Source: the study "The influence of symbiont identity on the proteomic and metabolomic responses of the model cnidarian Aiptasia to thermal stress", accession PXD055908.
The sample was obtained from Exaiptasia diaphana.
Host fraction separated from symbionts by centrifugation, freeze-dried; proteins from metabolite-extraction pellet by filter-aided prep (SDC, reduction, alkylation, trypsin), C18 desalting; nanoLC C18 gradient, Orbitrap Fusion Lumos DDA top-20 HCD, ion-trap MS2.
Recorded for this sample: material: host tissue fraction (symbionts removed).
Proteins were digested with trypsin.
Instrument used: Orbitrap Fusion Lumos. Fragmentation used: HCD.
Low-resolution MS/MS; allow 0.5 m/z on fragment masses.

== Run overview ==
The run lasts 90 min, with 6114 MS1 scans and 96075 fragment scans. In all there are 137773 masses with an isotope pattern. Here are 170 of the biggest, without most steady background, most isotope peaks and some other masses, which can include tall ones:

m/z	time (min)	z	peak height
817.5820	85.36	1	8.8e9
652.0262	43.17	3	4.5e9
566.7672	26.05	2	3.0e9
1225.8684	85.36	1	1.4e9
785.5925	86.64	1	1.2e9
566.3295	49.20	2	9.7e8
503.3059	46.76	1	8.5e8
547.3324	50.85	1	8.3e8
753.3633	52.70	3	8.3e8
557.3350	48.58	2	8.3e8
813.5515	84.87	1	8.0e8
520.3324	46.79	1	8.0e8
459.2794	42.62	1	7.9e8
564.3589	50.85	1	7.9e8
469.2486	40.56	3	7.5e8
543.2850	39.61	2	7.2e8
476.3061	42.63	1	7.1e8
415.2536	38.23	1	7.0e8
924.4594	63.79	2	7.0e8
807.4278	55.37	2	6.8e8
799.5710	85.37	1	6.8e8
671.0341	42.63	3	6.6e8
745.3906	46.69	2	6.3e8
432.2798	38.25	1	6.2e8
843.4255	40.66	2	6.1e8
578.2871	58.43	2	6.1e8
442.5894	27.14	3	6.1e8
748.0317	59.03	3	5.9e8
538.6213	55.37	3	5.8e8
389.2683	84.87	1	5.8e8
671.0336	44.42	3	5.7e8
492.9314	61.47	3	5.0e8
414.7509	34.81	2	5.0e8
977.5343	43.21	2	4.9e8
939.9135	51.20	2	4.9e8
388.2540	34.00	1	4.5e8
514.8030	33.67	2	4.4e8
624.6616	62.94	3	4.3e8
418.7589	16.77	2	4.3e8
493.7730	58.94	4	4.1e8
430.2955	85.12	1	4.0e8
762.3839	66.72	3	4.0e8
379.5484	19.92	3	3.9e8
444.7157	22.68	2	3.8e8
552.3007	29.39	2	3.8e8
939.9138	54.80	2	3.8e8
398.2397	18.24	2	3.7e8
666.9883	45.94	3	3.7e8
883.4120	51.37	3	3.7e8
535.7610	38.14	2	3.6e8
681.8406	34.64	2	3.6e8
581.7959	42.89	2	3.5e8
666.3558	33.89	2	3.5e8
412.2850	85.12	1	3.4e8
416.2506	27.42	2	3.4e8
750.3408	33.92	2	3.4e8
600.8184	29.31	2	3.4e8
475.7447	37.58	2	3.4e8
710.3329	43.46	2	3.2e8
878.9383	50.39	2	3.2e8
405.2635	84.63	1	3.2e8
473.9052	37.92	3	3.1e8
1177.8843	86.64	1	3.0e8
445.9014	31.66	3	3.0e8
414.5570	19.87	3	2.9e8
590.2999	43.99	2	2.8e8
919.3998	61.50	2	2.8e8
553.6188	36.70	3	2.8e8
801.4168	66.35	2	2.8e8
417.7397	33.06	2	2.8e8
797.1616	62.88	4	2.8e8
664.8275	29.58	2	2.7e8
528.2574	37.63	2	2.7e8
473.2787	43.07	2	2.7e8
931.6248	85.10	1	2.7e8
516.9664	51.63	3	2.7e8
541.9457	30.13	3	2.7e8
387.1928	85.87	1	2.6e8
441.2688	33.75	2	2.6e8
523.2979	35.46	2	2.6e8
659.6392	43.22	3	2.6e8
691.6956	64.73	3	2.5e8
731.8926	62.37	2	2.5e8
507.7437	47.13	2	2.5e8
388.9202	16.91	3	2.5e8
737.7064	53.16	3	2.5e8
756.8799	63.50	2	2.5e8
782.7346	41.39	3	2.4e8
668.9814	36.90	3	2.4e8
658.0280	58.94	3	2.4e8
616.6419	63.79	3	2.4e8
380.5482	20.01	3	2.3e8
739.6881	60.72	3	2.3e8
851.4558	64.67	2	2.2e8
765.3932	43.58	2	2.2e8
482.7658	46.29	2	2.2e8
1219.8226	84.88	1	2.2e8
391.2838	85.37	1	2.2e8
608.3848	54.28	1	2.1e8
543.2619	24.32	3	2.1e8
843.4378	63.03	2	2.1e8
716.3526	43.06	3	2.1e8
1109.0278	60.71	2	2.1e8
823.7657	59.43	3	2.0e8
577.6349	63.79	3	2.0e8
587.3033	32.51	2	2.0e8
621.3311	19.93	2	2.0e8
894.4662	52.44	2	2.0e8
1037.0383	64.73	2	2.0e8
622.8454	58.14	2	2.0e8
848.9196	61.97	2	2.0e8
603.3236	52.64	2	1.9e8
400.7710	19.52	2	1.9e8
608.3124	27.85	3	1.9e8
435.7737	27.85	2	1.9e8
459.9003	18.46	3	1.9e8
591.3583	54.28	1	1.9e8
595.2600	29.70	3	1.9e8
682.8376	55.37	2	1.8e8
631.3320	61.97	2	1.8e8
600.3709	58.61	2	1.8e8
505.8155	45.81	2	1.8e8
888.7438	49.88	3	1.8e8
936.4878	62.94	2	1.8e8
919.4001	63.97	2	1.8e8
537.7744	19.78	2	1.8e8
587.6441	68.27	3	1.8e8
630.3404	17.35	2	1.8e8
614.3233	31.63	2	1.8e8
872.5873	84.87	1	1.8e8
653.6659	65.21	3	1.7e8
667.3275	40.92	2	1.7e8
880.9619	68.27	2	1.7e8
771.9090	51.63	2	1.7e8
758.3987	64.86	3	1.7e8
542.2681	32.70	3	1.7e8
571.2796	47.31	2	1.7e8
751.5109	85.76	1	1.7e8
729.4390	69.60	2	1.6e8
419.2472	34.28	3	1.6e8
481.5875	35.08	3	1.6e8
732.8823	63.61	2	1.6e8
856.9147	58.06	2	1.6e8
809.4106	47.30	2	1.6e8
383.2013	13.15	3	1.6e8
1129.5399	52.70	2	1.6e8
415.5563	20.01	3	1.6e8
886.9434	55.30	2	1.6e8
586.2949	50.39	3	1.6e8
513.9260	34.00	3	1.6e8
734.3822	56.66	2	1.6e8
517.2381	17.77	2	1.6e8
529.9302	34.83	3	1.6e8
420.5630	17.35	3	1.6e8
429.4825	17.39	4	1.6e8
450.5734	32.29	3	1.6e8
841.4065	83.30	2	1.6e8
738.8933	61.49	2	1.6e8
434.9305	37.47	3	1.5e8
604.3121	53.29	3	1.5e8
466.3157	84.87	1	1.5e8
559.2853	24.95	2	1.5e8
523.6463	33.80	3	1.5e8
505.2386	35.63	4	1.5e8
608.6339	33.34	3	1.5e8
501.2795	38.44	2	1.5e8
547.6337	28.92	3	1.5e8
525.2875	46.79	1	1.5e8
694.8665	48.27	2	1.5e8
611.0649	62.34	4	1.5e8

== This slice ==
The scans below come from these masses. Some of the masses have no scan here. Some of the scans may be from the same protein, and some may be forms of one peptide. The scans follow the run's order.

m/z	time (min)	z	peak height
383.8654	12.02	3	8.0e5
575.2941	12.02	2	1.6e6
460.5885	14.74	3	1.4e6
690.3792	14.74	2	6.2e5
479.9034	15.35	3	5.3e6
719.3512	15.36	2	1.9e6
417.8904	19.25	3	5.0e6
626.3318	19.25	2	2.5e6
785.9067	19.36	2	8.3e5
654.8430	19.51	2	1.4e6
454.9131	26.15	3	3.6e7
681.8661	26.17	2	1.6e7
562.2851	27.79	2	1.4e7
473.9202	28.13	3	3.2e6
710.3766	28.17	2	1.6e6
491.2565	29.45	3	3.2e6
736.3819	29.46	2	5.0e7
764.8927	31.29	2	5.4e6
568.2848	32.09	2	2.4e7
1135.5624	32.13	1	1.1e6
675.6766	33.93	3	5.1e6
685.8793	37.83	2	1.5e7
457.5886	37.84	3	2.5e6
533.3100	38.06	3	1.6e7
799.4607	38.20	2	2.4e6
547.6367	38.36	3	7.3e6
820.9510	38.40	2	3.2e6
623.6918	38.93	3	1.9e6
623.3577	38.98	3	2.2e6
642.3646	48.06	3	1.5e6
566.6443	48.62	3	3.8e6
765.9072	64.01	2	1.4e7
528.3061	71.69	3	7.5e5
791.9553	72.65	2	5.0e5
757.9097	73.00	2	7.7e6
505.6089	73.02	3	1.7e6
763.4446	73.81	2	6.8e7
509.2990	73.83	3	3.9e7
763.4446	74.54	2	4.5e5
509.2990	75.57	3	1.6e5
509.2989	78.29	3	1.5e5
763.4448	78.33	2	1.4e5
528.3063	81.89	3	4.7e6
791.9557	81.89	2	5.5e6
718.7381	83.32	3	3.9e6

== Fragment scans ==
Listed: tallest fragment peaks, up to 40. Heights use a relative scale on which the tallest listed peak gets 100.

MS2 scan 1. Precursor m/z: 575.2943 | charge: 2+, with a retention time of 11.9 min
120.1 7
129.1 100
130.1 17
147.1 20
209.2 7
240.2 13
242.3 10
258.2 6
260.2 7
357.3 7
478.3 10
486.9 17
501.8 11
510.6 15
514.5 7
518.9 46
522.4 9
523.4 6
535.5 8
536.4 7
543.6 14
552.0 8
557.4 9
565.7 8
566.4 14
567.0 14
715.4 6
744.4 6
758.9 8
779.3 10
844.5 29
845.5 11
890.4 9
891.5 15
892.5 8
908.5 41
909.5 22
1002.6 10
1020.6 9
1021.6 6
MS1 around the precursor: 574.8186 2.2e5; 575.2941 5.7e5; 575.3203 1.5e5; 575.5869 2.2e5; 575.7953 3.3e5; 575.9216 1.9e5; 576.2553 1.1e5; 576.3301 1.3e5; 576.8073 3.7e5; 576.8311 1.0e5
Fragment ions:
147.1: y1
260.2: y2
535.5: y4
779.3: y6
908.5: y7
518.9: y8++
242.3: b2
890.4: b7
129.1: y1-H2O
891.5: y7-NH3
744.4: b6-H2O
566.4: p-H2O++
892.5: y7-NH3 isotope
909.5: y7 isotope
Call: IKEEDM[Oxidation]QIK, fairly confident

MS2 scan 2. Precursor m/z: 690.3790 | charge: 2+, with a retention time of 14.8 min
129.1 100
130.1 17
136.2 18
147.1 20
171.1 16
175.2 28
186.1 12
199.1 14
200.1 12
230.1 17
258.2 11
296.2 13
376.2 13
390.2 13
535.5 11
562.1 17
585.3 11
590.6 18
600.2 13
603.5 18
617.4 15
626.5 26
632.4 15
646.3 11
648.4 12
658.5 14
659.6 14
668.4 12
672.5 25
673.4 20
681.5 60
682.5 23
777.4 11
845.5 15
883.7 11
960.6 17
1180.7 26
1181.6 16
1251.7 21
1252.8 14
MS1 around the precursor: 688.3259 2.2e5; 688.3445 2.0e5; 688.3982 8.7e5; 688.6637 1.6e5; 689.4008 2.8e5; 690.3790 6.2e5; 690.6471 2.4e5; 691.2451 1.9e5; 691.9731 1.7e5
Fragment ions:
147.1: y1
376.2: y3
603.5: y5
845.5: y7
960.6: y8
1180.7: y10
1251.7: y11
626.5: y11++
535.5: b5
648.4: b6
777.4: b7
129.1: y1-H2O
258.2: y2-NH3
617.4: b11++ or y11-H2O++
681.5: p-H2O++
136.2: imm Y
1181.6: y10 isotope
1252.8: y11 isotope
Call: KAGYDIEVQTKK, confident

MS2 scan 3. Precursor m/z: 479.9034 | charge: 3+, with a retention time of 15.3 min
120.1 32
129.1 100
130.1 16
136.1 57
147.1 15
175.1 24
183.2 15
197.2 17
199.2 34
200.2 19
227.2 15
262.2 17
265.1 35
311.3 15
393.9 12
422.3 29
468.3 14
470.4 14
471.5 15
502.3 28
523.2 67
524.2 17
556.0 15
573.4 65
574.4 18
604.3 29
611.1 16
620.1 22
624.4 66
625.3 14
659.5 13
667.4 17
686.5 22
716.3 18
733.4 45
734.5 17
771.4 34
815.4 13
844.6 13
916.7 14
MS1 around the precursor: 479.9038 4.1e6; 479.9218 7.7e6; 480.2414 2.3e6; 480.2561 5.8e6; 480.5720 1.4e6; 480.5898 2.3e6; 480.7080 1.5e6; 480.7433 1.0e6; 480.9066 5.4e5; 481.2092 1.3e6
Fragment ions:
175.1: y1
502.3: y4
686.5: y6
815.4: y7
916.7: y8
265.1: a2
573.4: y5 or y10++
136.1: imm Y
Call: YENDTEIAQAKR, confident

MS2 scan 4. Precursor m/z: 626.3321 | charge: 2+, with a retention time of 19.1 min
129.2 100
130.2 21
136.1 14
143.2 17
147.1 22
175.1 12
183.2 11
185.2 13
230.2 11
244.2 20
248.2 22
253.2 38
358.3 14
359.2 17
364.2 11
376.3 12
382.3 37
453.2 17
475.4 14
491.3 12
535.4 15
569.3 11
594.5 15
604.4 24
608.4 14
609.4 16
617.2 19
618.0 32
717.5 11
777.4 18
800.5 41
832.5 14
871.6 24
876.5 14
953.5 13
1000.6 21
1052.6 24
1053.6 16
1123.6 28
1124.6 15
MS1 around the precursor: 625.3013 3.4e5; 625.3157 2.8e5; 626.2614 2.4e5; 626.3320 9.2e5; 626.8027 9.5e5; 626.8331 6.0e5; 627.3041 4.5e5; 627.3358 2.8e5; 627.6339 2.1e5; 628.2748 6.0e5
Compared with scan 2, this peptide measures about 128.09 Da lighter. Recurring here: scan 2's b5, b7 and y1. Moved by the same mass: that scan's y3 to 248.2 (y2 here), y5 to 475.4 (y4 here), y7 to 717.5 (y6 here), y8 to 832.5 (y7 here), y10 to 1052.6 (y9 here).
Fragment ions:
147.1: y1
248.2: y2
376.3: y3
475.4: y4
604.4: y5
717.5: y6
832.5: y7
1052.6: y9
1123.6: y10
535.4: b5
777.4: b7
876.5: b8
129.2: y1-H2O
230.2: y2-H2O
358.3: y3-H2O
183.2: b2-NH3
359.2: y6++ or y3-NH3
136.1: imm Y
1053.6: y9 isotope
1124.6: y10 isotope
Call: KAGYDIEVQTK, confident

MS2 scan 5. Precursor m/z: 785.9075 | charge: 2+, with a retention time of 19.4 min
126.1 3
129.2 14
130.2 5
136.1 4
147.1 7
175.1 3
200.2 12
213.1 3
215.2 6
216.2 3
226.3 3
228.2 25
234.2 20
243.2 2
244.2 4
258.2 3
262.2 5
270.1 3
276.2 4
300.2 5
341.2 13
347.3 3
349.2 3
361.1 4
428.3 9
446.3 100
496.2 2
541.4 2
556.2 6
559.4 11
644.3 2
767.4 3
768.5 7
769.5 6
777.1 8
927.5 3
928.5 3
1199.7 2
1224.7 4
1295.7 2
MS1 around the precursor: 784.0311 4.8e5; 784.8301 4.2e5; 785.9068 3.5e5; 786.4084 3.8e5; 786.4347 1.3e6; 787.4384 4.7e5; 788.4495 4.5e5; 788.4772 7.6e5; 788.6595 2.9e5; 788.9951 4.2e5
Fragment ions:
147.1: y1
276.2: y2
347.3: y3
644.3: y6
1199.7: y11
243.2: b2
927.5: b8
1224.7: b11
1295.7: b12
129.2: y1-H2O
258.2: y2-H2O
215.2: a2
777.1: p-H2O++
Call: ELEATVRQPAEAEK, fairly confident

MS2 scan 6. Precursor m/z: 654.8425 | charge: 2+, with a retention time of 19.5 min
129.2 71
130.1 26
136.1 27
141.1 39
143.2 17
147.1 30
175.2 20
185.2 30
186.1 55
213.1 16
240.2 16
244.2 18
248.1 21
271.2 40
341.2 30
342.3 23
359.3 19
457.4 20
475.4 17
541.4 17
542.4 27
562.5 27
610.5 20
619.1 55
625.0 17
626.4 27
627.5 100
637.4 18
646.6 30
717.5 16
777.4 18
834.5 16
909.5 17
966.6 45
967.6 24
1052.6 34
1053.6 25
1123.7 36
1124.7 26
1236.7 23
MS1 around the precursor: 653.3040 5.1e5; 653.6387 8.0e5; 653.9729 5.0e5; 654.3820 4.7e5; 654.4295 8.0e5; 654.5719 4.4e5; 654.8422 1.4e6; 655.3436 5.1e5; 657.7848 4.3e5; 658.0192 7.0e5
Against scan 4, the neutral mass is about 57.02 Da heavier. Shared peaks include that scan's y1, y2, y4, y6, y9 and y10. Moved by the same mass: that scan's b7 to 834.5.
Fragment ions:
147.1: y1
248.1: y2
475.4: y4
717.5: y6
1052.6: y9
1123.7: y10
562.5: y10++
186.1: b1
834.5: b7
129.2: y1-H2O
457.4: y4-H2O
240.2: b2-NH3
359.3: y3-NH3 or y6++
136.1: imm Y
1053.6: y9 isotope
1124.7: y10 isotope
Call: [Carbamidomethyl]-KAGYDIEVQTK, leaning; or K[Carbamidomethyl]AGYDIEVQTK, doubtful

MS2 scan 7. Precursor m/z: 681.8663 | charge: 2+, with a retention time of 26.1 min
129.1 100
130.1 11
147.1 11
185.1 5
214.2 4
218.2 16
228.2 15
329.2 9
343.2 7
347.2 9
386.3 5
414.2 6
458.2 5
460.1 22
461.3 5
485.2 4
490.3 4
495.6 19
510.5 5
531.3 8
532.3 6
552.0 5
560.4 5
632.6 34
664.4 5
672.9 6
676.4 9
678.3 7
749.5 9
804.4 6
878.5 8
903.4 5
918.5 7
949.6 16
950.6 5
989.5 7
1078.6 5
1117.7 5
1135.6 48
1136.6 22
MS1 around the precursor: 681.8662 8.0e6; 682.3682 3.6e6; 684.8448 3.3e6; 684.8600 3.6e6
Fragment ions:
147.1: y1
218.2: y2
347.2: y3
531.3: y5
678.3: y6
749.5: y7
878.5: y8
949.6: y9
1078.6: y10
1135.6: y11
632.6: y12++
228.2: b2
414.2: b4
485.2: b5
343.2: b7++
903.4: b9
129.1: y1-H2O
329.2: y3-H2O
386.3: a4
804.4: a8
672.9: p-H2O++
950.6: y9 isotope
1136.6: y11 isotope
Call: VKGEAEAFAIEAK, confident

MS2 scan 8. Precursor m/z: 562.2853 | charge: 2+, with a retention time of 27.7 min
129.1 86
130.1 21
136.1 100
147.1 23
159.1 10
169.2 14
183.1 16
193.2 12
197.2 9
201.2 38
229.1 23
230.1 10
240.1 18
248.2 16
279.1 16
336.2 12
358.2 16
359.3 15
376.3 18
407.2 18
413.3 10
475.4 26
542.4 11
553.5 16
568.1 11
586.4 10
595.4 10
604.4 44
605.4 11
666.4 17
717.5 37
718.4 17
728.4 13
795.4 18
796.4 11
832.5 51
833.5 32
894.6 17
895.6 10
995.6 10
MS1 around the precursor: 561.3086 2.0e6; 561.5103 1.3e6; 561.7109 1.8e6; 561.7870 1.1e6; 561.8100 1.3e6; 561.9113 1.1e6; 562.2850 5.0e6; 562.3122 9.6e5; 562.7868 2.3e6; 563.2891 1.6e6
Compared with scan 4, this peptide measures about 128.09 Da lighter. The peaks in common include that scan's y1, y2, y3, y4, y5, y6 and y7. Shifted by that mass: that scan's b5 to 407.2 (b4 here), y10 to 995.6 (y8 here).
Fragment ions:
147.1: y1
248.2: y2
376.3: y3
475.4: y4
604.4: y5
717.5: y6
832.5: y7
995.6: y8
129.1: b2
407.2: b4
358.2: y3-H2O
586.4: y5-H2O
553.5: p-H2O++
136.1: imm Y
605.4: y5 isotope
718.4: y6 isotope
833.5: y7 isotope
Call: AGYDIEVQTK, confident

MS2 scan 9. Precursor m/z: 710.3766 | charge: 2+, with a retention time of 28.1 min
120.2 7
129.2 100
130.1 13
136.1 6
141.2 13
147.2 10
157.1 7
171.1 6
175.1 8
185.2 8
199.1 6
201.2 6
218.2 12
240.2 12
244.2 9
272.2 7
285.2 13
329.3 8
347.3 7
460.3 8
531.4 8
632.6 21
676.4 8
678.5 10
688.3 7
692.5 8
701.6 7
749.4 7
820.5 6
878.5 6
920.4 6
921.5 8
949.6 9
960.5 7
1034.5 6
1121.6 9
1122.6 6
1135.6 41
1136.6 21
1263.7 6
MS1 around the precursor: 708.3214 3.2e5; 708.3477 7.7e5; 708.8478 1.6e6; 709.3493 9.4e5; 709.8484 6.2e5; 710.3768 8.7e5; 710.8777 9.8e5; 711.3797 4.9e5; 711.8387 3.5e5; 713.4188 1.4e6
Relative to scan 7, the neutral mass is about 57.02 Da heavier. Recurring here: that scan's y3, y5, y6, y7, y8, y9, y11 and y12++. Shifted by that mass: scan 7's b2 to 285.2, b9 to 960.5.
Fragment ions:
147.2: y1
218.2: y2
347.3: y3
460.3: y4
531.4: y5
678.5: y6
749.4: y7
878.5: y8
949.6: y9
1135.6: y11
1263.7: y12
632.6: y12++
157.1: b1
285.2: b2
960.5: b9
201.2: y2-NH3
329.3: y3-H2O
129.2: a1
701.6: p-H2O++
120.2: imm F
1136.6: y11 isotope
Call: [Carbamidomethyl]-VKGEAEAFAIEAK, fairly confident

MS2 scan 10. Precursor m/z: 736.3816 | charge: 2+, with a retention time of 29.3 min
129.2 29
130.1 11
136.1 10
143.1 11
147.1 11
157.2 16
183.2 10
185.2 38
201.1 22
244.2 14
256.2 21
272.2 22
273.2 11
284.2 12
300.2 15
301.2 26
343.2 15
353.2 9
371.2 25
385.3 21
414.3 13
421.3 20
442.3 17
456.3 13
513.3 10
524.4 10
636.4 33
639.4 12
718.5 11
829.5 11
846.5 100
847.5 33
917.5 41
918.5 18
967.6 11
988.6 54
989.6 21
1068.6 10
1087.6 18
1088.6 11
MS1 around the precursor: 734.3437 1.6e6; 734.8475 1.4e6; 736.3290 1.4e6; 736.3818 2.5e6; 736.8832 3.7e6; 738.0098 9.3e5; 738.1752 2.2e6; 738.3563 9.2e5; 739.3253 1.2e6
Fragment ions:
147.1: y1
421.3: y3
636.4: y5
846.5: y7
917.5: y8
988.6: y9
1087.6: y10
185.2: b2
256.2: b3
385.3: b4
129.2: y1-H2O
244.2: y2-NH3
829.5: y7-NH3
157.2: a2
456.3: a5
847.5: y7 isotope
918.5: y8 isotope
989.6: y9 isotope
1088.6: y10 isotope
Call: IAAEVAAPISQC[Carbamidomethyl]NK, confident

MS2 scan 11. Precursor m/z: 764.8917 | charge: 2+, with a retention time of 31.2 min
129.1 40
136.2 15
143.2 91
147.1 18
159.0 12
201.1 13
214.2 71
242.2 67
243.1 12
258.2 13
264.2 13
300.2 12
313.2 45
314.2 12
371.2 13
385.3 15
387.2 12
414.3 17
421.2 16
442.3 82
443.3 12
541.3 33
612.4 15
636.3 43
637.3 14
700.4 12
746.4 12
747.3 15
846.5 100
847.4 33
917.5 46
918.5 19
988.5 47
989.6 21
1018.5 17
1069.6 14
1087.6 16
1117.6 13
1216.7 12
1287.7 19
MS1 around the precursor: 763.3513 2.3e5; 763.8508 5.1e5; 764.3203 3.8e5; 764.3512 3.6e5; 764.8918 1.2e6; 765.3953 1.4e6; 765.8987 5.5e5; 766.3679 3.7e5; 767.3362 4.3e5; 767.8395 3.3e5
Compared with scan 10, the neutral mass is about 57.02 Da heavier. The peaks in common include that scan's y1, y3, y5, y7, y8, y9 and y10. Shifted by that mass: that scan's b2 to 242.2, b3 to 313.2, b4 to 442.3.
Fragment ions:
147.1: y1
421.2: y3
636.3: y5
846.5: y7
917.5: y8
988.5: y9
1087.6: y10
1216.7: y11
1287.7: y12
242.2: b2
313.2: b3
442.3: b4
541.3: b5
612.4: b6
129.1: y1-H2O
1069.6: y10-H2O
143.2: a1
214.2: a2
414.3: a4
443.3: b4 isotope
637.3: y5 isotope
847.4: y7 isotope
918.5: y8 isotope
989.6: y9 isotope
Call: [Carbamidomethyl]-IAAEVAAPISQC[Carbamidomethyl]NK, leaning

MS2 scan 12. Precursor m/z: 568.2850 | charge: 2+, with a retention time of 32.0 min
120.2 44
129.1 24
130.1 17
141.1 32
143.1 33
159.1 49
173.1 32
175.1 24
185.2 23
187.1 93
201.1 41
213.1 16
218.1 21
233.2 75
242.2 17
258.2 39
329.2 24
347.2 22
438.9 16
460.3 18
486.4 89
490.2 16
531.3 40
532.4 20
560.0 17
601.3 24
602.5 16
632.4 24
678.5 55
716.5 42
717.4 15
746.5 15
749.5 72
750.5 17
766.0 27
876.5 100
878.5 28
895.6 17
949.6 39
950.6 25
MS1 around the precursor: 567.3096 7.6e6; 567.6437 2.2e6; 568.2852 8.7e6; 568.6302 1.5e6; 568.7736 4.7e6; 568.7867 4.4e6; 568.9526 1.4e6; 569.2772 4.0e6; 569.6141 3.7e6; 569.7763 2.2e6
Against scan 7, this peptide measures about 227.16 Da lighter. Recurring here: scan 7's y2, y3, y5, y6, y7, y8 and y9. Moved by the same mass: scan 7's b4 to 187.1 (b2 here), b5 to 258.2 (b3 here).
Fragment ions:
218.1: y2
347.2: y3
460.3: y4
531.3: y5
678.5: y6
749.5: y7
878.5: y8
949.6: y9
187.1: b2
258.2: b3
129.1: y1-H2O
329.2: y3-H2O
159.1: a2
120.2: imm F
750.5: y7 isotope
950.6: y9 isotope
Call: GEAEAFAIEAK, confident

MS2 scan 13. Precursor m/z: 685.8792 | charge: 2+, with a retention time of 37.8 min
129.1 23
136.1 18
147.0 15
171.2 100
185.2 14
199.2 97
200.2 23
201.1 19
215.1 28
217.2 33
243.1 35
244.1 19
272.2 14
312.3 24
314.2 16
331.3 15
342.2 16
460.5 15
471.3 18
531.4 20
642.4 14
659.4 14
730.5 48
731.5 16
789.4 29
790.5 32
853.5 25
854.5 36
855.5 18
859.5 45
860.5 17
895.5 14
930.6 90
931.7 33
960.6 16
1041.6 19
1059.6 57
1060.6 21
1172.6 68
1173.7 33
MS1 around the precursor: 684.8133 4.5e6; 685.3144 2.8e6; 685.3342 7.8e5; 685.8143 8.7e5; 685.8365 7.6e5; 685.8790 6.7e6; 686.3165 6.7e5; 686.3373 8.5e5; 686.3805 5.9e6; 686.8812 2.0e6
Fragment ions:
147.0: y1
331.3: y3
460.5: y4
531.4: y5
659.4: y6
730.5: y7
859.5: y8
930.6: y9
1059.6: y10
1172.6: y11
199.2: b2
312.3: b3
129.1: y1-H2O
314.2: y3-NH3
642.4: y6-NH3
1041.6: y10-H2O
171.2: a2
731.5: y7 isotope
860.5: y8 isotope
931.7: y9 isotope
1060.6: y10 isotope
1173.7: y11 isotope
Call: VVLEAEAQAEAIK, confident

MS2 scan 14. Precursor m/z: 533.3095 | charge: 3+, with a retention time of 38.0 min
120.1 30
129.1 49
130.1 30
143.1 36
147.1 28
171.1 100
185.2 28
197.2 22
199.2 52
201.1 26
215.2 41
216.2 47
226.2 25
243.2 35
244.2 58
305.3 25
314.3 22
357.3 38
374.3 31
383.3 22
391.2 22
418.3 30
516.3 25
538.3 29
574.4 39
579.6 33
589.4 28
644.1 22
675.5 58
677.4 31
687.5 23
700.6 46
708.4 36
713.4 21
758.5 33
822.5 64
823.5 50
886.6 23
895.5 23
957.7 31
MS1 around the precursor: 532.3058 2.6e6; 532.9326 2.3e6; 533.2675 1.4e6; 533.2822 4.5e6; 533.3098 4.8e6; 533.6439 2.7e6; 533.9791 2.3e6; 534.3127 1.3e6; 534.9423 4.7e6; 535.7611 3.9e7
Against scan 13, this peptide measures about 227.16 Da heavier. The peaks in common include that scan's b2 and y1. Shifted by that mass: scan 13's y4 to 687.5 (y6 here), y5 to 758.5 (y7 here), y6 to 886.6 (y8 here), y7 to 957.7 (y9 here).
Fragment ions:
147.1: y1
374.3: y3
244.2: y4++
687.5: y6
758.5: y7
886.6: y8
957.7: y9
579.6: y11++
644.1: y12++
700.6: y13++
199.2: b2
129.1: y1-H2O
171.1: a2
Call: VVLEAEAQAEAIKVK, confident

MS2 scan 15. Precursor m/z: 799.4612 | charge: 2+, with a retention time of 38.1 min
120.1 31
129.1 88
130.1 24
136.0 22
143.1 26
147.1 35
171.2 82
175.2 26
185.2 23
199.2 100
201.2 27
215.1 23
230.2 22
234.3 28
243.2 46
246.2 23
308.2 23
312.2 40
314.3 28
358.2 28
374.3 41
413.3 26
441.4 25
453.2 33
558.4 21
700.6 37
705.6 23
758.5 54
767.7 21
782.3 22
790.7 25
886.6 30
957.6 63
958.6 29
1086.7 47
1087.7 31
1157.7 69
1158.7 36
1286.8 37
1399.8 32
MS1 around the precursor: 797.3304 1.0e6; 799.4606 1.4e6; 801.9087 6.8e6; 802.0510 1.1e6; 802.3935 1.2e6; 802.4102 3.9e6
Same neutral mass as scan 14, at another charge and at about the same time. Recurring here: that scan's b2, y1, y3, y7, y8, y9 and y13++.
Fragment ions:
147.1: y1
246.2: y2
374.3: y3
558.4: y5
758.5: y7
886.6: y8
957.6: y9
1086.7: y10
1157.7: y11
1286.8: y12
1399.8: y13
700.6: y13++
199.2: b2
312.2: b3
441.4: b4
129.1: y1-H2O
171.2: a2
413.3: a4
790.7: p-H2O++
958.6: y9 isotope
1087.7: y10 isotope
1158.7: y11 isotope
Call: VVLEAEAQAEAIKVK, confident

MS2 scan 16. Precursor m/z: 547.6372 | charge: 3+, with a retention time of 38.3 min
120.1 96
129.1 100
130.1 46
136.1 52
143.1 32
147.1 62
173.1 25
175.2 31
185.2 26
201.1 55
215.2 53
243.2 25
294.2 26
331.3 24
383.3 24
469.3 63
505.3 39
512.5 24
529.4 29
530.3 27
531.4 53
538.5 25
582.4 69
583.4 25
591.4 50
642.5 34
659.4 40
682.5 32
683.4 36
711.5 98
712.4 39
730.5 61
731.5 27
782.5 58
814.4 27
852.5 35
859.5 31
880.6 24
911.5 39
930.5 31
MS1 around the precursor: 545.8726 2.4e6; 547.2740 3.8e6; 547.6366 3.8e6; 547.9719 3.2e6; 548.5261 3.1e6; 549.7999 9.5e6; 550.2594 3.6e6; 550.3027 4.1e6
Against scan 13, the neutral mass is about 270.15 Da heavier. Shared peaks include scan 13's y1, y3, y5, y6, y7, y8 and y9. Moved by the same mass: scan 13's b2 to 469.3 (b4 here), b3 to 582.4 (b5 here).
Fragment ions:
147.1: y1
331.3: y3
531.4: y5
659.4: y6
730.5: y7
859.5: y8
930.5: y9
136.1: b2++
469.3: b4
582.4: b5
711.5: b6
782.5: b7
911.5: b8
591.4: b11++
243.2: a2 or y2-NH3
583.4: b5 isotope
712.4: b6 isotope
731.5: y7 isotope
Call: NRVVLEAEAQAEAIK, confident

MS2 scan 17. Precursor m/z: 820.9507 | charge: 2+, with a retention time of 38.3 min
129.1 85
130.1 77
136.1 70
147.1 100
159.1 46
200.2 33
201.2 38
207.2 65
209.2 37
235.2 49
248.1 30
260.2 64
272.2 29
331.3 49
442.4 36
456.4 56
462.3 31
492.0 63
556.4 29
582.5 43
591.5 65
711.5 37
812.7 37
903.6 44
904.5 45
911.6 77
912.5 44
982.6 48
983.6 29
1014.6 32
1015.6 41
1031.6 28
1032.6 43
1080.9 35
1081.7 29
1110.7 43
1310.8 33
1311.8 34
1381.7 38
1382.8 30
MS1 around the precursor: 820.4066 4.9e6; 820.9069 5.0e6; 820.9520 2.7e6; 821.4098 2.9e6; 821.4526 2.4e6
Same neutral mass as scan 16, at another charge and at about the same time. Shared peaks include scan 16's b5, b6, b8, b11++, y1 and y3.
Fragment ions:
147.1: y1
260.2: y2
331.3: y3
582.5: b5
711.5: b6
911.6: b8
456.4: b8++
982.6: b9
492.0: b9++
1110.7: b10
591.5: b11++
1310.8: b12
1381.7: b13
129.1: y1-H2O
912.5: b8 isotope
983.6: b9 isotope
1311.8: b12 isotope
1382.8: b13 isotope
Call: NRVVLEAEAQAEAIK, confident

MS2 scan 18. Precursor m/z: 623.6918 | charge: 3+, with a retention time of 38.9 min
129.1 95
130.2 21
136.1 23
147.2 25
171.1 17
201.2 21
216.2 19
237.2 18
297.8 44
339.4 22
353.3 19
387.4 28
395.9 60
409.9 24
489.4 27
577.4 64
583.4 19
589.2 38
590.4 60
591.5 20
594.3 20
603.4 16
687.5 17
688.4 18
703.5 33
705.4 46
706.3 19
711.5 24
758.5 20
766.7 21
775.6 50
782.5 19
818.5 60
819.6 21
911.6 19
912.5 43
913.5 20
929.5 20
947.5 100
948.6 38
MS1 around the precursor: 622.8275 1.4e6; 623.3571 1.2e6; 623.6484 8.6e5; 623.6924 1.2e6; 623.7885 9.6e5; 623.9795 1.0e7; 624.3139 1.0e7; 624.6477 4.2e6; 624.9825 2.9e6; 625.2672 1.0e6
Fragment ions:
147.2: y1
687.5: y6
758.5: y7
136.1: b2++
711.5: b6
782.5: b7
911.6: b8
129.1: y1-H2O
353.3: b3-NH3
Call: NRVVLEAEAQAEAIKVK via the M+1 peak, fairly confident

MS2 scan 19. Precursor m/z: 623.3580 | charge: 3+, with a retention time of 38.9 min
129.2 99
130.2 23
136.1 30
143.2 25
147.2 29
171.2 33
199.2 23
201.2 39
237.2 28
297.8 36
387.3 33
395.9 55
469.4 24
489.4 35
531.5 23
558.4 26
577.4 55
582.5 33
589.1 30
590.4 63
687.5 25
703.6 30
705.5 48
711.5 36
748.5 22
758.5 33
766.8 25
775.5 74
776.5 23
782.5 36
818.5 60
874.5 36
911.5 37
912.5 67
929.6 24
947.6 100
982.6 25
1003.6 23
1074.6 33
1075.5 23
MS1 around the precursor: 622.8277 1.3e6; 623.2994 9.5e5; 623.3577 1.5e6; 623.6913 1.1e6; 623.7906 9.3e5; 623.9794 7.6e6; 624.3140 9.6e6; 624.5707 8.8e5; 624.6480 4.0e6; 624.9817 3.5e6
Against scan 16, the neutral mass is about 227.16 Da heavier. Shared peaks include that scan's b2++, b4, b5, b6, b7, b8 and y1. Shifted by that mass: scan 16's y3 to 558.4 (y5 here), y5 to 758.5 (y7 here).
Fragment ions:
147.2: y1
558.4: y5
687.5: y6
758.5: y7
136.1: b2++
469.4: b4
582.5: b5
711.5: b6
782.5: b7
911.5: b8
982.6: b9
129.2: y1-H2O
Call: NRVVLEAEAQAEAIKVK, confident

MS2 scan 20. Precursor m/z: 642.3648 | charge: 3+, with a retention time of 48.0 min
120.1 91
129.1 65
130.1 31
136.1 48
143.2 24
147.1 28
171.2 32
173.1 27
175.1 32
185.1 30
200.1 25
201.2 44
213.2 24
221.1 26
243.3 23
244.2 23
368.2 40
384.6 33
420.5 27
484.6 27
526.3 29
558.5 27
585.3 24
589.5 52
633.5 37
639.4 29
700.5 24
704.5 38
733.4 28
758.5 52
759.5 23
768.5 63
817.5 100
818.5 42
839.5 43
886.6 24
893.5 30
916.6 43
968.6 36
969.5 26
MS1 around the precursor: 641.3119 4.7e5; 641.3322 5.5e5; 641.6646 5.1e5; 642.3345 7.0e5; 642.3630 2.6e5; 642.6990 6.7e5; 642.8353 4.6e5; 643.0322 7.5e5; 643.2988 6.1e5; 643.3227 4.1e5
Fragment ions: none made
Call: no peptide assigned

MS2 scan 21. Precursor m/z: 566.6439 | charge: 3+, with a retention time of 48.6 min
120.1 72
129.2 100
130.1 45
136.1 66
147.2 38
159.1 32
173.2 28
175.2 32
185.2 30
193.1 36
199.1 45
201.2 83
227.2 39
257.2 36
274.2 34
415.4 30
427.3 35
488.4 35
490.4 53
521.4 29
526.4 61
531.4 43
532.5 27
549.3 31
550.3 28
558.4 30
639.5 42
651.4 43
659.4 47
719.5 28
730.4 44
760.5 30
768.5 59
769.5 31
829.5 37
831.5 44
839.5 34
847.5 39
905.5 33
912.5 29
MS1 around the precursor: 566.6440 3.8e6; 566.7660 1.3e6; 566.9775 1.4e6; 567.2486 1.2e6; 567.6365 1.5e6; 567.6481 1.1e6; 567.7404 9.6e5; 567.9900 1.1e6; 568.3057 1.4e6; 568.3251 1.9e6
Compared with scan 16, the neutral mass is about 57.02 Da heavier. The peaks in common include scan 16's y1, y5, y6 and y7. Shifted by that mass: that scan's b4 to 526.4, b5 to 639.5, b6 to 768.5, b7 to 839.5.
Fragment ions:
147.2: y1
531.4: y5
659.4: y6
730.4: y7
427.3: b3
526.4: b4
639.5: b5
768.5: b6
839.5: b7
129.2: y1-H2O
912.5: y9-H2O
521.4: y10-H2O++
769.5: b6 isotope
Call: [Carbamidomethyl]-NRVVLEAEAQAEAIK, leaning

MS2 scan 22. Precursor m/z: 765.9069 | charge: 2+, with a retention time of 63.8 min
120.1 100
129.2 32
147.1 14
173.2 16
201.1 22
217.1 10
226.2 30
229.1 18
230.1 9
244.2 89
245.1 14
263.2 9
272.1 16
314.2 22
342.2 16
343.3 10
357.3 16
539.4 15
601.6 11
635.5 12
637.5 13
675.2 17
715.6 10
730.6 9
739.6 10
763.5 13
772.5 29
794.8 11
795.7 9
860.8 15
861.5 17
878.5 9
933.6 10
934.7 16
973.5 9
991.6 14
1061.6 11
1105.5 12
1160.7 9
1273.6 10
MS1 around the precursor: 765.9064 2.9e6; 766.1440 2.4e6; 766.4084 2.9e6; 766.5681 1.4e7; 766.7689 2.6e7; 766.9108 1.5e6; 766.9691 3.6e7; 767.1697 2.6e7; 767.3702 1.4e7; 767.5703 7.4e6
Fragment ions:
147.1: y1
357.3: y3
1061.6: y9
1160.7: y10
201.1: b2
272.1: b3
129.2: y1-H2O
226.2: y2-H2O
173.2: a2
244.2: y2 or a3
Call: EAAVVDM[Oxidation]VLETLPK, confident

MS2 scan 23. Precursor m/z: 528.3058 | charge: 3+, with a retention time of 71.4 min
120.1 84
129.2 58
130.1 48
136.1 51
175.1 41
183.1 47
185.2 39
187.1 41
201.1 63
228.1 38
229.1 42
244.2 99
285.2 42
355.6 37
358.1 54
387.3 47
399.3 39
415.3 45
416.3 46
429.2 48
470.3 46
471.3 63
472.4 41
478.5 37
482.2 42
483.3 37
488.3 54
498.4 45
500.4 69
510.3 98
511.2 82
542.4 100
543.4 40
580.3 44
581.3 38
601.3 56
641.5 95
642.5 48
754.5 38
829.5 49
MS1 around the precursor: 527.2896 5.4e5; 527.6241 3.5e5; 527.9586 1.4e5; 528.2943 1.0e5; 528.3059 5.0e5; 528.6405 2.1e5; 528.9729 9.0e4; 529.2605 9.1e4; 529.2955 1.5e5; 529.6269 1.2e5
Fragment ions:
244.2: y2
471.3: y4
542.4: y5
641.5: y6
754.5: y7
488.3: b4
601.3: b5
829.5: b7
415.3: b7++
129.2: y1-H2O
543.4: y5 isotope
642.5: y6 isotope
Call: [Carbamidomethyl]-ITSEILDIVANLPK, leaning

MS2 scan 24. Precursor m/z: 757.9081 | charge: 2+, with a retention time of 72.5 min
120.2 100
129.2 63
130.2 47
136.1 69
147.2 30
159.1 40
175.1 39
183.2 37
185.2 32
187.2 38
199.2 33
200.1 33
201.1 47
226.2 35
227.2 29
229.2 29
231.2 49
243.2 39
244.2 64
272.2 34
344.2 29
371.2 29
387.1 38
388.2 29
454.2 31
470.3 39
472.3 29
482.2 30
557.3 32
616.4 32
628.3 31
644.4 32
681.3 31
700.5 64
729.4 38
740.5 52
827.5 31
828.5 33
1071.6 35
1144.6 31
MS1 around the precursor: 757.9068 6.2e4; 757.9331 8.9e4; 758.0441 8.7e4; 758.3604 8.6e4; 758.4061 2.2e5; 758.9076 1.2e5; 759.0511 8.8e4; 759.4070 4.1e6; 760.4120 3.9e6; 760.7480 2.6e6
Compared with scan 22, the neutral mass is about 16.00 Da lighter. The peaks in common include scan 22's b2, b3 and y1. Shifted by that mass: that scan's y10 to 1144.6.
Fragment ions:
147.2: y1
700.5: y6
1144.6: y10
201.1: b2
272.2: b3
371.2: b4
470.3: b5
129.2: y1-H2O
226.2: y2-H2O
183.2: b2-H2O
557.3: a6
244.2: y2 or a3
Call: EAAVVDMVLETLPK, confident

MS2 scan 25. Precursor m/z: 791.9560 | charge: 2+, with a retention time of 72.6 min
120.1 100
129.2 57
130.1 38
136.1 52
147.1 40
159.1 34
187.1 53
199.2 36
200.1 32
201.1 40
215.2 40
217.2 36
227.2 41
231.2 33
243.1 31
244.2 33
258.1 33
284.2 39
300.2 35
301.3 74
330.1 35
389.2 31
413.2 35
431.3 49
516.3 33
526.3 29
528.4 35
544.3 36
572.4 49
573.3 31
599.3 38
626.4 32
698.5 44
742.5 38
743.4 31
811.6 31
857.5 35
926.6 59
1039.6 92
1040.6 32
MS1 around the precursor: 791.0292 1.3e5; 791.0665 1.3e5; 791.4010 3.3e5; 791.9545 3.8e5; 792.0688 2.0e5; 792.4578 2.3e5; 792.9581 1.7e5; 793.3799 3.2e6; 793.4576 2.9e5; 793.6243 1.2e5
Fragment ions: none made
Call: not identified

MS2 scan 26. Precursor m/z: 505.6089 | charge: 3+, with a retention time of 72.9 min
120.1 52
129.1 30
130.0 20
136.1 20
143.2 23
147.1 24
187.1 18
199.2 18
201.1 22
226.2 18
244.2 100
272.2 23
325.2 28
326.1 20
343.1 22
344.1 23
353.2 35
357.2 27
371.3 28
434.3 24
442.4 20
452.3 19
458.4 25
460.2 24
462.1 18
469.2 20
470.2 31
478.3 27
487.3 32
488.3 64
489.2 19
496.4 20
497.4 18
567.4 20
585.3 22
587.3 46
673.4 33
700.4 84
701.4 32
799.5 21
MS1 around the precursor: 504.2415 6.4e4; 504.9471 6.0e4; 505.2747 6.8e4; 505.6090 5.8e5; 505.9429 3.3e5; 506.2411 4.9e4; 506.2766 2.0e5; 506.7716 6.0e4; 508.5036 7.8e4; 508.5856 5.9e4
Same neutral mass as scan 24, in a different charge state and at about the same time. The peaks in common include that scan's b2, b3, b4, b5, y1 and y6.
Fragment ions:
147.1: y1
244.2: y2
357.2: y3
458.4: y4
587.3: y5
700.4: y6
799.5: y7
201.1: b2
272.2: b3
371.3: b4
470.2: b5
585.3: b6
129.1: y1-H2O
226.2: y2-H2O
353.2: b4-H2O
452.3: b5-H2O
567.4: b6-H2O
701.4: y6 isotope
Call: EAAVVDMVLETLPK, confident

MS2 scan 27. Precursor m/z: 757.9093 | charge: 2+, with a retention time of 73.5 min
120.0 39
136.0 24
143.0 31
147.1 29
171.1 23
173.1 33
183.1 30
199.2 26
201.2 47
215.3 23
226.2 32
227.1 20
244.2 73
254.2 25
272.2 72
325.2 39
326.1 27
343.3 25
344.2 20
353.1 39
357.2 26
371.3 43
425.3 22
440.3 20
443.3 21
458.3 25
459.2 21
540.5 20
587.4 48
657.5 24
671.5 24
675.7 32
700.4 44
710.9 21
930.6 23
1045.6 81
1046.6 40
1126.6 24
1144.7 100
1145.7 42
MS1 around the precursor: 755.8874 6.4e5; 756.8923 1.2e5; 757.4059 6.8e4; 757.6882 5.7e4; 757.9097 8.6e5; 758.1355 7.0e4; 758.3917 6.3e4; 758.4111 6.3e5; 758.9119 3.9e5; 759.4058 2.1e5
The same neutral mass as scan 26, in a different charge state. The peaks in common include scan 26's b2, b3, b4, y1, y3, y4, y5 and y6.
Fragment ions:
147.1: y1
357.2: y3
458.3: y4
587.4: y5
700.4: y6
930.6: y8
1045.6: y9
1144.7: y10
201.2: b2
272.2: b3
371.3: b4
226.2: y2-H2O
440.3: y4-H2O
1126.6: y10-H2O
183.1: b2-H2O
254.2: b3-H2O
353.1: b4-H2O
173.1: a2
343.3: a4
244.2: y2 or a3
1046.6: y9 isotope
1145.7: y10 isotope
Call: EAAVVDMVLETLPK, confident

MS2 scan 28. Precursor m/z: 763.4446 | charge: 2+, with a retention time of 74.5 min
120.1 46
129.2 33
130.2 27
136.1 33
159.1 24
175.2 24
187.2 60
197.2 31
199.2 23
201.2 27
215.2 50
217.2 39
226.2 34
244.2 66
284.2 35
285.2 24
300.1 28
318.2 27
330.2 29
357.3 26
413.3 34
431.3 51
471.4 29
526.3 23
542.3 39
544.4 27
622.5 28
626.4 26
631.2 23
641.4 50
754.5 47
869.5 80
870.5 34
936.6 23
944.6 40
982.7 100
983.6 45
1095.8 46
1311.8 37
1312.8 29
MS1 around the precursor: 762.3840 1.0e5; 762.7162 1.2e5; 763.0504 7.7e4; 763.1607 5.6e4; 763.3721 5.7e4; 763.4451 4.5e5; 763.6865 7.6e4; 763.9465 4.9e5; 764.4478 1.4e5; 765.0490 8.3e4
Fragment ions:
244.2: y2
357.3: y3
471.4: y4
542.3: y5
641.4: y6
869.5: y8
982.7: y9
1095.8: y10
1311.8: y12
215.2: b2
431.3: b4
544.4: b5
129.2: y1-H2O
226.2: y2-H2O
197.2: b2-H2O
284.2: b3-H2O
413.3: b4-H2O
526.3: b5-H2O
187.2: a2
870.5: y8 isotope
983.6: y9 isotope
1312.8: y12 isotope
Call: ITSEILDIVANLPK, confident

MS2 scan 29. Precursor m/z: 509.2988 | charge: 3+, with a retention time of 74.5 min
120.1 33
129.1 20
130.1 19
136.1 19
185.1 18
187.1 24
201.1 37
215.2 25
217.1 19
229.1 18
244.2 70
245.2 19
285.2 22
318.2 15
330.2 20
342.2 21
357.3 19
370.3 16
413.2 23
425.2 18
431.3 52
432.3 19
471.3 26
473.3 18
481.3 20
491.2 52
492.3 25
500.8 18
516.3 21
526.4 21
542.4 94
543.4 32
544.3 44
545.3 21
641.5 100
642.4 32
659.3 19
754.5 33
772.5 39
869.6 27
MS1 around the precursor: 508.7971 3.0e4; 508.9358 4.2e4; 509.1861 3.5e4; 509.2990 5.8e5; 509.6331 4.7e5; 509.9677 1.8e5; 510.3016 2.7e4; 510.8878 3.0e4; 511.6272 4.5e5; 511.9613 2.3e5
The same neutral mass as scan 28, in a different charge state and at about the same time. The peaks in common include that scan's b4, b5, y2, y3, y4, y5, y6 and y8.
Fragment ions:
244.2: y2
357.3: y3
471.3: y4
542.4: y5
641.5: y6
754.5: y7
869.6: y8
215.2: b2
431.3: b4
544.3: b5
772.5: b7
129.1: y1-H2O
413.2: b4-H2O
526.4: b5-H2O
187.1: a2
516.3: a5
432.3: b4 isotope
543.4: y5 isotope
545.3: b5 isotope
642.4: y6 isotope
Call: ITSEILDIVANLPK, confident

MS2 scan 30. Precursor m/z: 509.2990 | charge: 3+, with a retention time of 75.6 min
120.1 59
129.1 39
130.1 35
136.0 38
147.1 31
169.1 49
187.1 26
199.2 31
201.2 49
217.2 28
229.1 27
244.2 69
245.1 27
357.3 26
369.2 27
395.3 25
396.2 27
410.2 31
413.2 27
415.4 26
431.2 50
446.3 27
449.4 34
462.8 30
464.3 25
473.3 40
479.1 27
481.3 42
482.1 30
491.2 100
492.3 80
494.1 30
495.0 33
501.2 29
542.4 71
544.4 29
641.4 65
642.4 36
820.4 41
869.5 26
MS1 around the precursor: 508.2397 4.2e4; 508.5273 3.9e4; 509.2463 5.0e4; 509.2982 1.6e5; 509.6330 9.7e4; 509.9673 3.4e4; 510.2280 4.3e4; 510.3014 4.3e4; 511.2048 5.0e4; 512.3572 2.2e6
The same neutral mass as scan 28, in a different charge state. The peaks in common include that scan's b4, b5, y2, y3, y5, y6 and y8.
Fragment ions:
147.1: y1
244.2: y2
357.3: y3
542.4: y5
641.4: y6
869.5: y8
431.2: b4
544.4: b5
129.1: y1-H2O
413.2: b4-H2O
187.1: a2
642.4: y6 isotope
Call: ITSEILDIVANLPK, confident

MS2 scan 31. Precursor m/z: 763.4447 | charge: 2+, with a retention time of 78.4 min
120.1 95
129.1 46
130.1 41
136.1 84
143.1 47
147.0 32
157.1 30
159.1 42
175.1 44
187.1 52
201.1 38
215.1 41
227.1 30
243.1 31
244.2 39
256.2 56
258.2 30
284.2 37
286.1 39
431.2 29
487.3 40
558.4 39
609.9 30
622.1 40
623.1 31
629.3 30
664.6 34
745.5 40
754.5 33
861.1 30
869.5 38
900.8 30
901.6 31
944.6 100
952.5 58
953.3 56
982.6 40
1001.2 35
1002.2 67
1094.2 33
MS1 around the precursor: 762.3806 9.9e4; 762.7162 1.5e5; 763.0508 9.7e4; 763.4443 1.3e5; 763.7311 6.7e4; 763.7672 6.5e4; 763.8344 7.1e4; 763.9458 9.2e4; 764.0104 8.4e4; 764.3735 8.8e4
The same precursor as scan 28, but 4 min later. The peaks in common include scan 28's b2, b4, y2, y8 and y9.
Fragment ions:
147.0: y1
244.2: y2
869.5: y8
982.6: y9
215.1: b2
431.2: b4
129.1: y1-H2O
227.1: y2-NH3
284.2: b3-H2O
187.1: a2
Call: ITSEILDIVANLPK, confident

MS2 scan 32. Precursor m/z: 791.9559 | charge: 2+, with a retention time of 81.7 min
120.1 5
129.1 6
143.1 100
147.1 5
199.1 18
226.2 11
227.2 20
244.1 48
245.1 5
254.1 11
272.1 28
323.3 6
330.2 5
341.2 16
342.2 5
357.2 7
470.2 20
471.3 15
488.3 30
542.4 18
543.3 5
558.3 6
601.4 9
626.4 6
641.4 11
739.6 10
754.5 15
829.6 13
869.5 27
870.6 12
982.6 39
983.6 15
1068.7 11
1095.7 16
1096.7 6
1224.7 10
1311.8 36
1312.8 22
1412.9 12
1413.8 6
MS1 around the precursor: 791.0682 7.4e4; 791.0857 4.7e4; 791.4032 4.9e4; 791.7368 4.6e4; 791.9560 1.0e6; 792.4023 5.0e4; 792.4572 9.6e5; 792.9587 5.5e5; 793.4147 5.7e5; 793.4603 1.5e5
Against scan 30, this peptide measures about 57.02 Da heavier. The peaks in common include scan 30's y1, y3, y5, y6 and y8. Shifted by that mass: that scan's b4 to 488.3, b5 to 601.4.
Fragment ions:
147.1: y1
357.2: y3
471.3: y4
542.4: y5
641.4: y6
754.5: y7
869.5: y8
982.6: y9
1095.7: y10
1224.7: y11
1311.8: y12
1412.9: y13
272.1: b2
488.3: b4
601.4: b5
829.6: b7
129.1: y1-H2O
226.2: y2-H2O
227.2: y2-NH3
254.1: b2-H2O
341.2: b3-H2O
470.2: b4-H2O
143.1: a1
244.1: y2 or a2
543.3: y5 isotope
870.6: y8 isotope
983.6: y9 isotope
1096.7: y10 isotope
1312.8: y12 isotope
1413.8: y13 isotope
Call: [Carbamidomethyl]-ITSEILDIVANLPK, leaning

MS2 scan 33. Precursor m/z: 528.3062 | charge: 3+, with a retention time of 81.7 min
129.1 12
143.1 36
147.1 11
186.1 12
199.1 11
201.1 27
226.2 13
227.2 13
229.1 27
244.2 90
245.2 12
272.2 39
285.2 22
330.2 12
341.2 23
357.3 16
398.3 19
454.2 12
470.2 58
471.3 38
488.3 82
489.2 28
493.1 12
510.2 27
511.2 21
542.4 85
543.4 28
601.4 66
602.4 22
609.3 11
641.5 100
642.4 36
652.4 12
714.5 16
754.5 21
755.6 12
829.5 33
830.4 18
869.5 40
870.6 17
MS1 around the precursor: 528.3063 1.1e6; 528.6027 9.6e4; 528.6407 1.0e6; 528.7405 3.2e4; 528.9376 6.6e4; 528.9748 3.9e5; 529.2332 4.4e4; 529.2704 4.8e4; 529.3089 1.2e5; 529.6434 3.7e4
Against scan 30, the neutral mass is about 57.02 Da heavier. Shared peaks include that scan's y1, y2, y3, y5, y6 and y8. Moved by the same mass: scan 30's b4 to 488.3, b5 to 601.4.
Fragment ions:
147.1: y1
244.2: y2
357.3: y3
471.3: y4
542.4: y5
641.5: y6
754.5: y7
869.5: y8
272.2: b2
488.3: b4
601.4: b5
714.5: b6
829.5: b7
129.1: y1-H2O
226.2: y2-H2O
341.2: b3-H2O
470.2: b4-H2O
143.1: a1
489.2: b4 isotope
543.4: y5 isotope
602.4: b5 isotope
642.4: y6 isotope
755.6: y7 isotope
830.4: b7 isotope
870.6: y8 isotope
Call: [Carbamidomethyl]-ITSEILDIVANLPK, leaning

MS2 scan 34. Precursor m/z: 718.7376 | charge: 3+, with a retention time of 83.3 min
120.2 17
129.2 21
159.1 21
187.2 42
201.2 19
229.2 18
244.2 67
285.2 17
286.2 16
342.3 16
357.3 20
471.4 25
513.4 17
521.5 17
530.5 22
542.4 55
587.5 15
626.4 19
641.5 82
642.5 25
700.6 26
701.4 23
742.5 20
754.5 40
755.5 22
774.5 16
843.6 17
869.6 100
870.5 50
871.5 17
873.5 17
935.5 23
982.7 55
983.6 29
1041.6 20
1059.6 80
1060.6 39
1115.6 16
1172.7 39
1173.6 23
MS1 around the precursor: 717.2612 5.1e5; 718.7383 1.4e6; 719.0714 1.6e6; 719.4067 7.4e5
Relative to scan 30, the neutral mass is about 628.32 Da heavier. The peaks in common include scan 30's y2, y3, y5, y6 and y8. Shifted by that mass: that scan's b4 to 1059.6 (b11 here), b5 to 1172.7 (b12 here).
Fragment ions:
244.2: y2
357.3: y3
471.4: y4
542.4: y5
641.5: y6
754.5: y7
869.6: y8
982.7: y9
935.5: y18++
187.2: b2
742.5: b8
843.6: b9
1059.6: b11
530.5: b11++
1172.7: b12
129.2: y1-H2O
1041.6: b11-H2O
521.5: b11-H2O++
159.1: a2
642.5: y6 isotope
755.5: y7 isotope
870.5: y8 isotope
983.6: y9 isotope
1060.6: b11 isotope
1173.6: b12 isotope
Call: GEVGASKITSEILDIVANLPK, confident

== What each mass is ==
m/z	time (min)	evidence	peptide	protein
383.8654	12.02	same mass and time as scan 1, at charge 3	IKEEDM[Oxidation]QIK	Band 7 domain-containing protein (A0A913XN71)
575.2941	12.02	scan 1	IKEEDM[Oxidation]QIK	Band 7 domain-containing protein (A0A913XN71)
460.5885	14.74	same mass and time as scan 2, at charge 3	KAGYDIEVQTKK	Band 7 domain-containing protein (A0A913XN71)
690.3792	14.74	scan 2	KAGYDIEVQTKK	Band 7 domain-containing protein (A0A913XN71)
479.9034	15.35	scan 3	YENDTEIAQAKR	Band 7 domain-containing protein (A0A913XN71)
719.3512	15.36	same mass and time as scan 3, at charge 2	YENDTEIAQAKR	Band 7 domain-containing protein (A0A913XN71)
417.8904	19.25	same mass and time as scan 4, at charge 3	KAGYDIEVQTK	Band 7 domain-containing protein (A0A913XN71)
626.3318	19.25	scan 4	KAGYDIEVQTK	Band 7 domain-containing protein (A0A913XN71)
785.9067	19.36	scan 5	ELEATVRQPAEAEK	Band 7 domain-containing protein (A0A913XN71)
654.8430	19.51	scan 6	[Carbamidomethyl]-KAGYDIEVQTK (site uncertain)	Band 7 domain-containing protein (A0A913XN71)
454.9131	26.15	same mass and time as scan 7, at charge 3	VKGEAEAFAIEAK	Band 7 domain-containing protein (A0A913XN71)
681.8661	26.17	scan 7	VKGEAEAFAIEAK	Band 7 domain-containing protein (A0A913XN71)
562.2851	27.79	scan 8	AGYDIEVQTK	Band 7 domain-containing protein (A0A913XN71)
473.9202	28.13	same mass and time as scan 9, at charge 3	[Carbamidomethyl]-VKGEAEAFAIEAK	Band 7 domain-containing protein (A0A913XN71)
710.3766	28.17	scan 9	[Carbamidomethyl]-VKGEAEAFAIEAK	Band 7 domain-containing protein (A0A913XN71)
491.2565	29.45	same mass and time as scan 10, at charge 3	IAAEVAAPISQC[Carbamidomethyl]NK	Band 7 domain-containing protein (A0A913XN71)
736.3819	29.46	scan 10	IAAEVAAPISQC[Carbamidomethyl]NK	Band 7 domain-containing protein (A0A913XN71)
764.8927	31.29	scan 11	[Carbamidomethyl]-IAAEVAAPISQC[Carbamidomethyl]NK (uncertain)	Band 7 domain-containing protein (A0A913XN71), if the peptide is right
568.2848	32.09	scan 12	GEAEAFAIEAK	Band 7 domain-containing protein (A0A913XN71)
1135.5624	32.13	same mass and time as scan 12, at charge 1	GEAEAFAIEAK	Band 7 domain-containing protein (A0A913XN71)
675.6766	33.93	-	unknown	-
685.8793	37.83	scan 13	VVLEAEAQAEAIK	Band 7 domain-containing protein (A0A913XN71)
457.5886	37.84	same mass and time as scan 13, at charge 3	VVLEAEAQAEAIK	Band 7 domain-containing protein (A0A913XN71)
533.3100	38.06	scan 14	VVLEAEAQAEAIKVK	Band 7 domain-containing protein (A0A913XN71)
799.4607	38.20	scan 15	VVLEAEAQAEAIKVK	Band 7 domain-containing protein (A0A913XN71)
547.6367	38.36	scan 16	NRVVLEAEAQAEAIK	Band 7 domain-containing protein (A0A913XN71)
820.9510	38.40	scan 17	NRVVLEAEAQAEAIK	Band 7 domain-containing protein (A0A913XN71)
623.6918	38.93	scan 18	NRVVLEAEAQAEAIKVK via the M+1 peak	Band 7 domain-containing protein (A0A913XN71)
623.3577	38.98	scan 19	NRVVLEAEAQAEAIKVK	Band 7 domain-containing protein (A0A913XN71)
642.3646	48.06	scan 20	unknown	-
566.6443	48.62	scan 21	[Carbamidomethyl]-NRVVLEAEAQAEAIK (uncertain)	Band 7 domain-containing protein (A0A913XN71), if the peptide is right
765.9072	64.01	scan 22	EAAVVDM[Oxidation]VLETLPK	Band 7 domain-containing protein (A0A913XN71)
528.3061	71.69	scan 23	[Carbamidomethyl]-ITSEILDIVANLPK (uncertain)	Band 7 domain-containing protein (A0A913XN71), if the peptide is right
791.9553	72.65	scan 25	unknown	-
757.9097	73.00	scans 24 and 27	EAAVVDMVLETLPK	Band 7 domain-containing protein (A0A913XN71)
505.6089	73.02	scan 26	EAAVVDMVLETLPK	Band 7 domain-containing protein (A0A913XN71)
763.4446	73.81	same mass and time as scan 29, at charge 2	ITSEILDIVANLPK	Band 7 domain-containing protein (A0A913XN71)
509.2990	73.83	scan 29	ITSEILDIVANLPK	Band 7 domain-containing protein (A0A913XN71)
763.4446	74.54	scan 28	ITSEILDIVANLPK	Band 7 domain-containing protein (A0A913XN71)
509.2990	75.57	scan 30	ITSEILDIVANLPK	Band 7 domain-containing protein (A0A913XN71)
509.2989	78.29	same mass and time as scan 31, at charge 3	ITSEILDIVANLPK	Band 7 domain-containing protein (A0A913XN71)
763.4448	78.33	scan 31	ITSEILDIVANLPK	Band 7 domain-containing protein (A0A913XN71)
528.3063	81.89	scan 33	[Carbamidomethyl]-ITSEILDIVANLPK (uncertain)	Band 7 domain-containing protein (A0A913XN71), if the peptide is right
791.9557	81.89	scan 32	[Carbamidomethyl]-ITSEILDIVANLPK (uncertain)	Band 7 domain-containing protein (A0A913XN71), if the peptide is right
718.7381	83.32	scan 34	GEVGASKITSEILDIVANLPK	Band 7 domain-containing protein (A0A913XN71)

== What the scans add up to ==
- Scans 1, 2, 3, 4, 5, 6, 7, 8, 9, 10, 12, 13, 14, 15, 16, 17, 18, 19, 22, 24, 26, 27, 28, 29, 30, 31 and 34: 16 peptides of Band 7 domain-containing protein (A0A913XN71). These scans cover residues 205-216, 222-233, 251-259, 280-293, 305-332, 352-379 and 388-408 of its 428 residues. Scans 11, 21, 23, 32 and 33 may belong here too.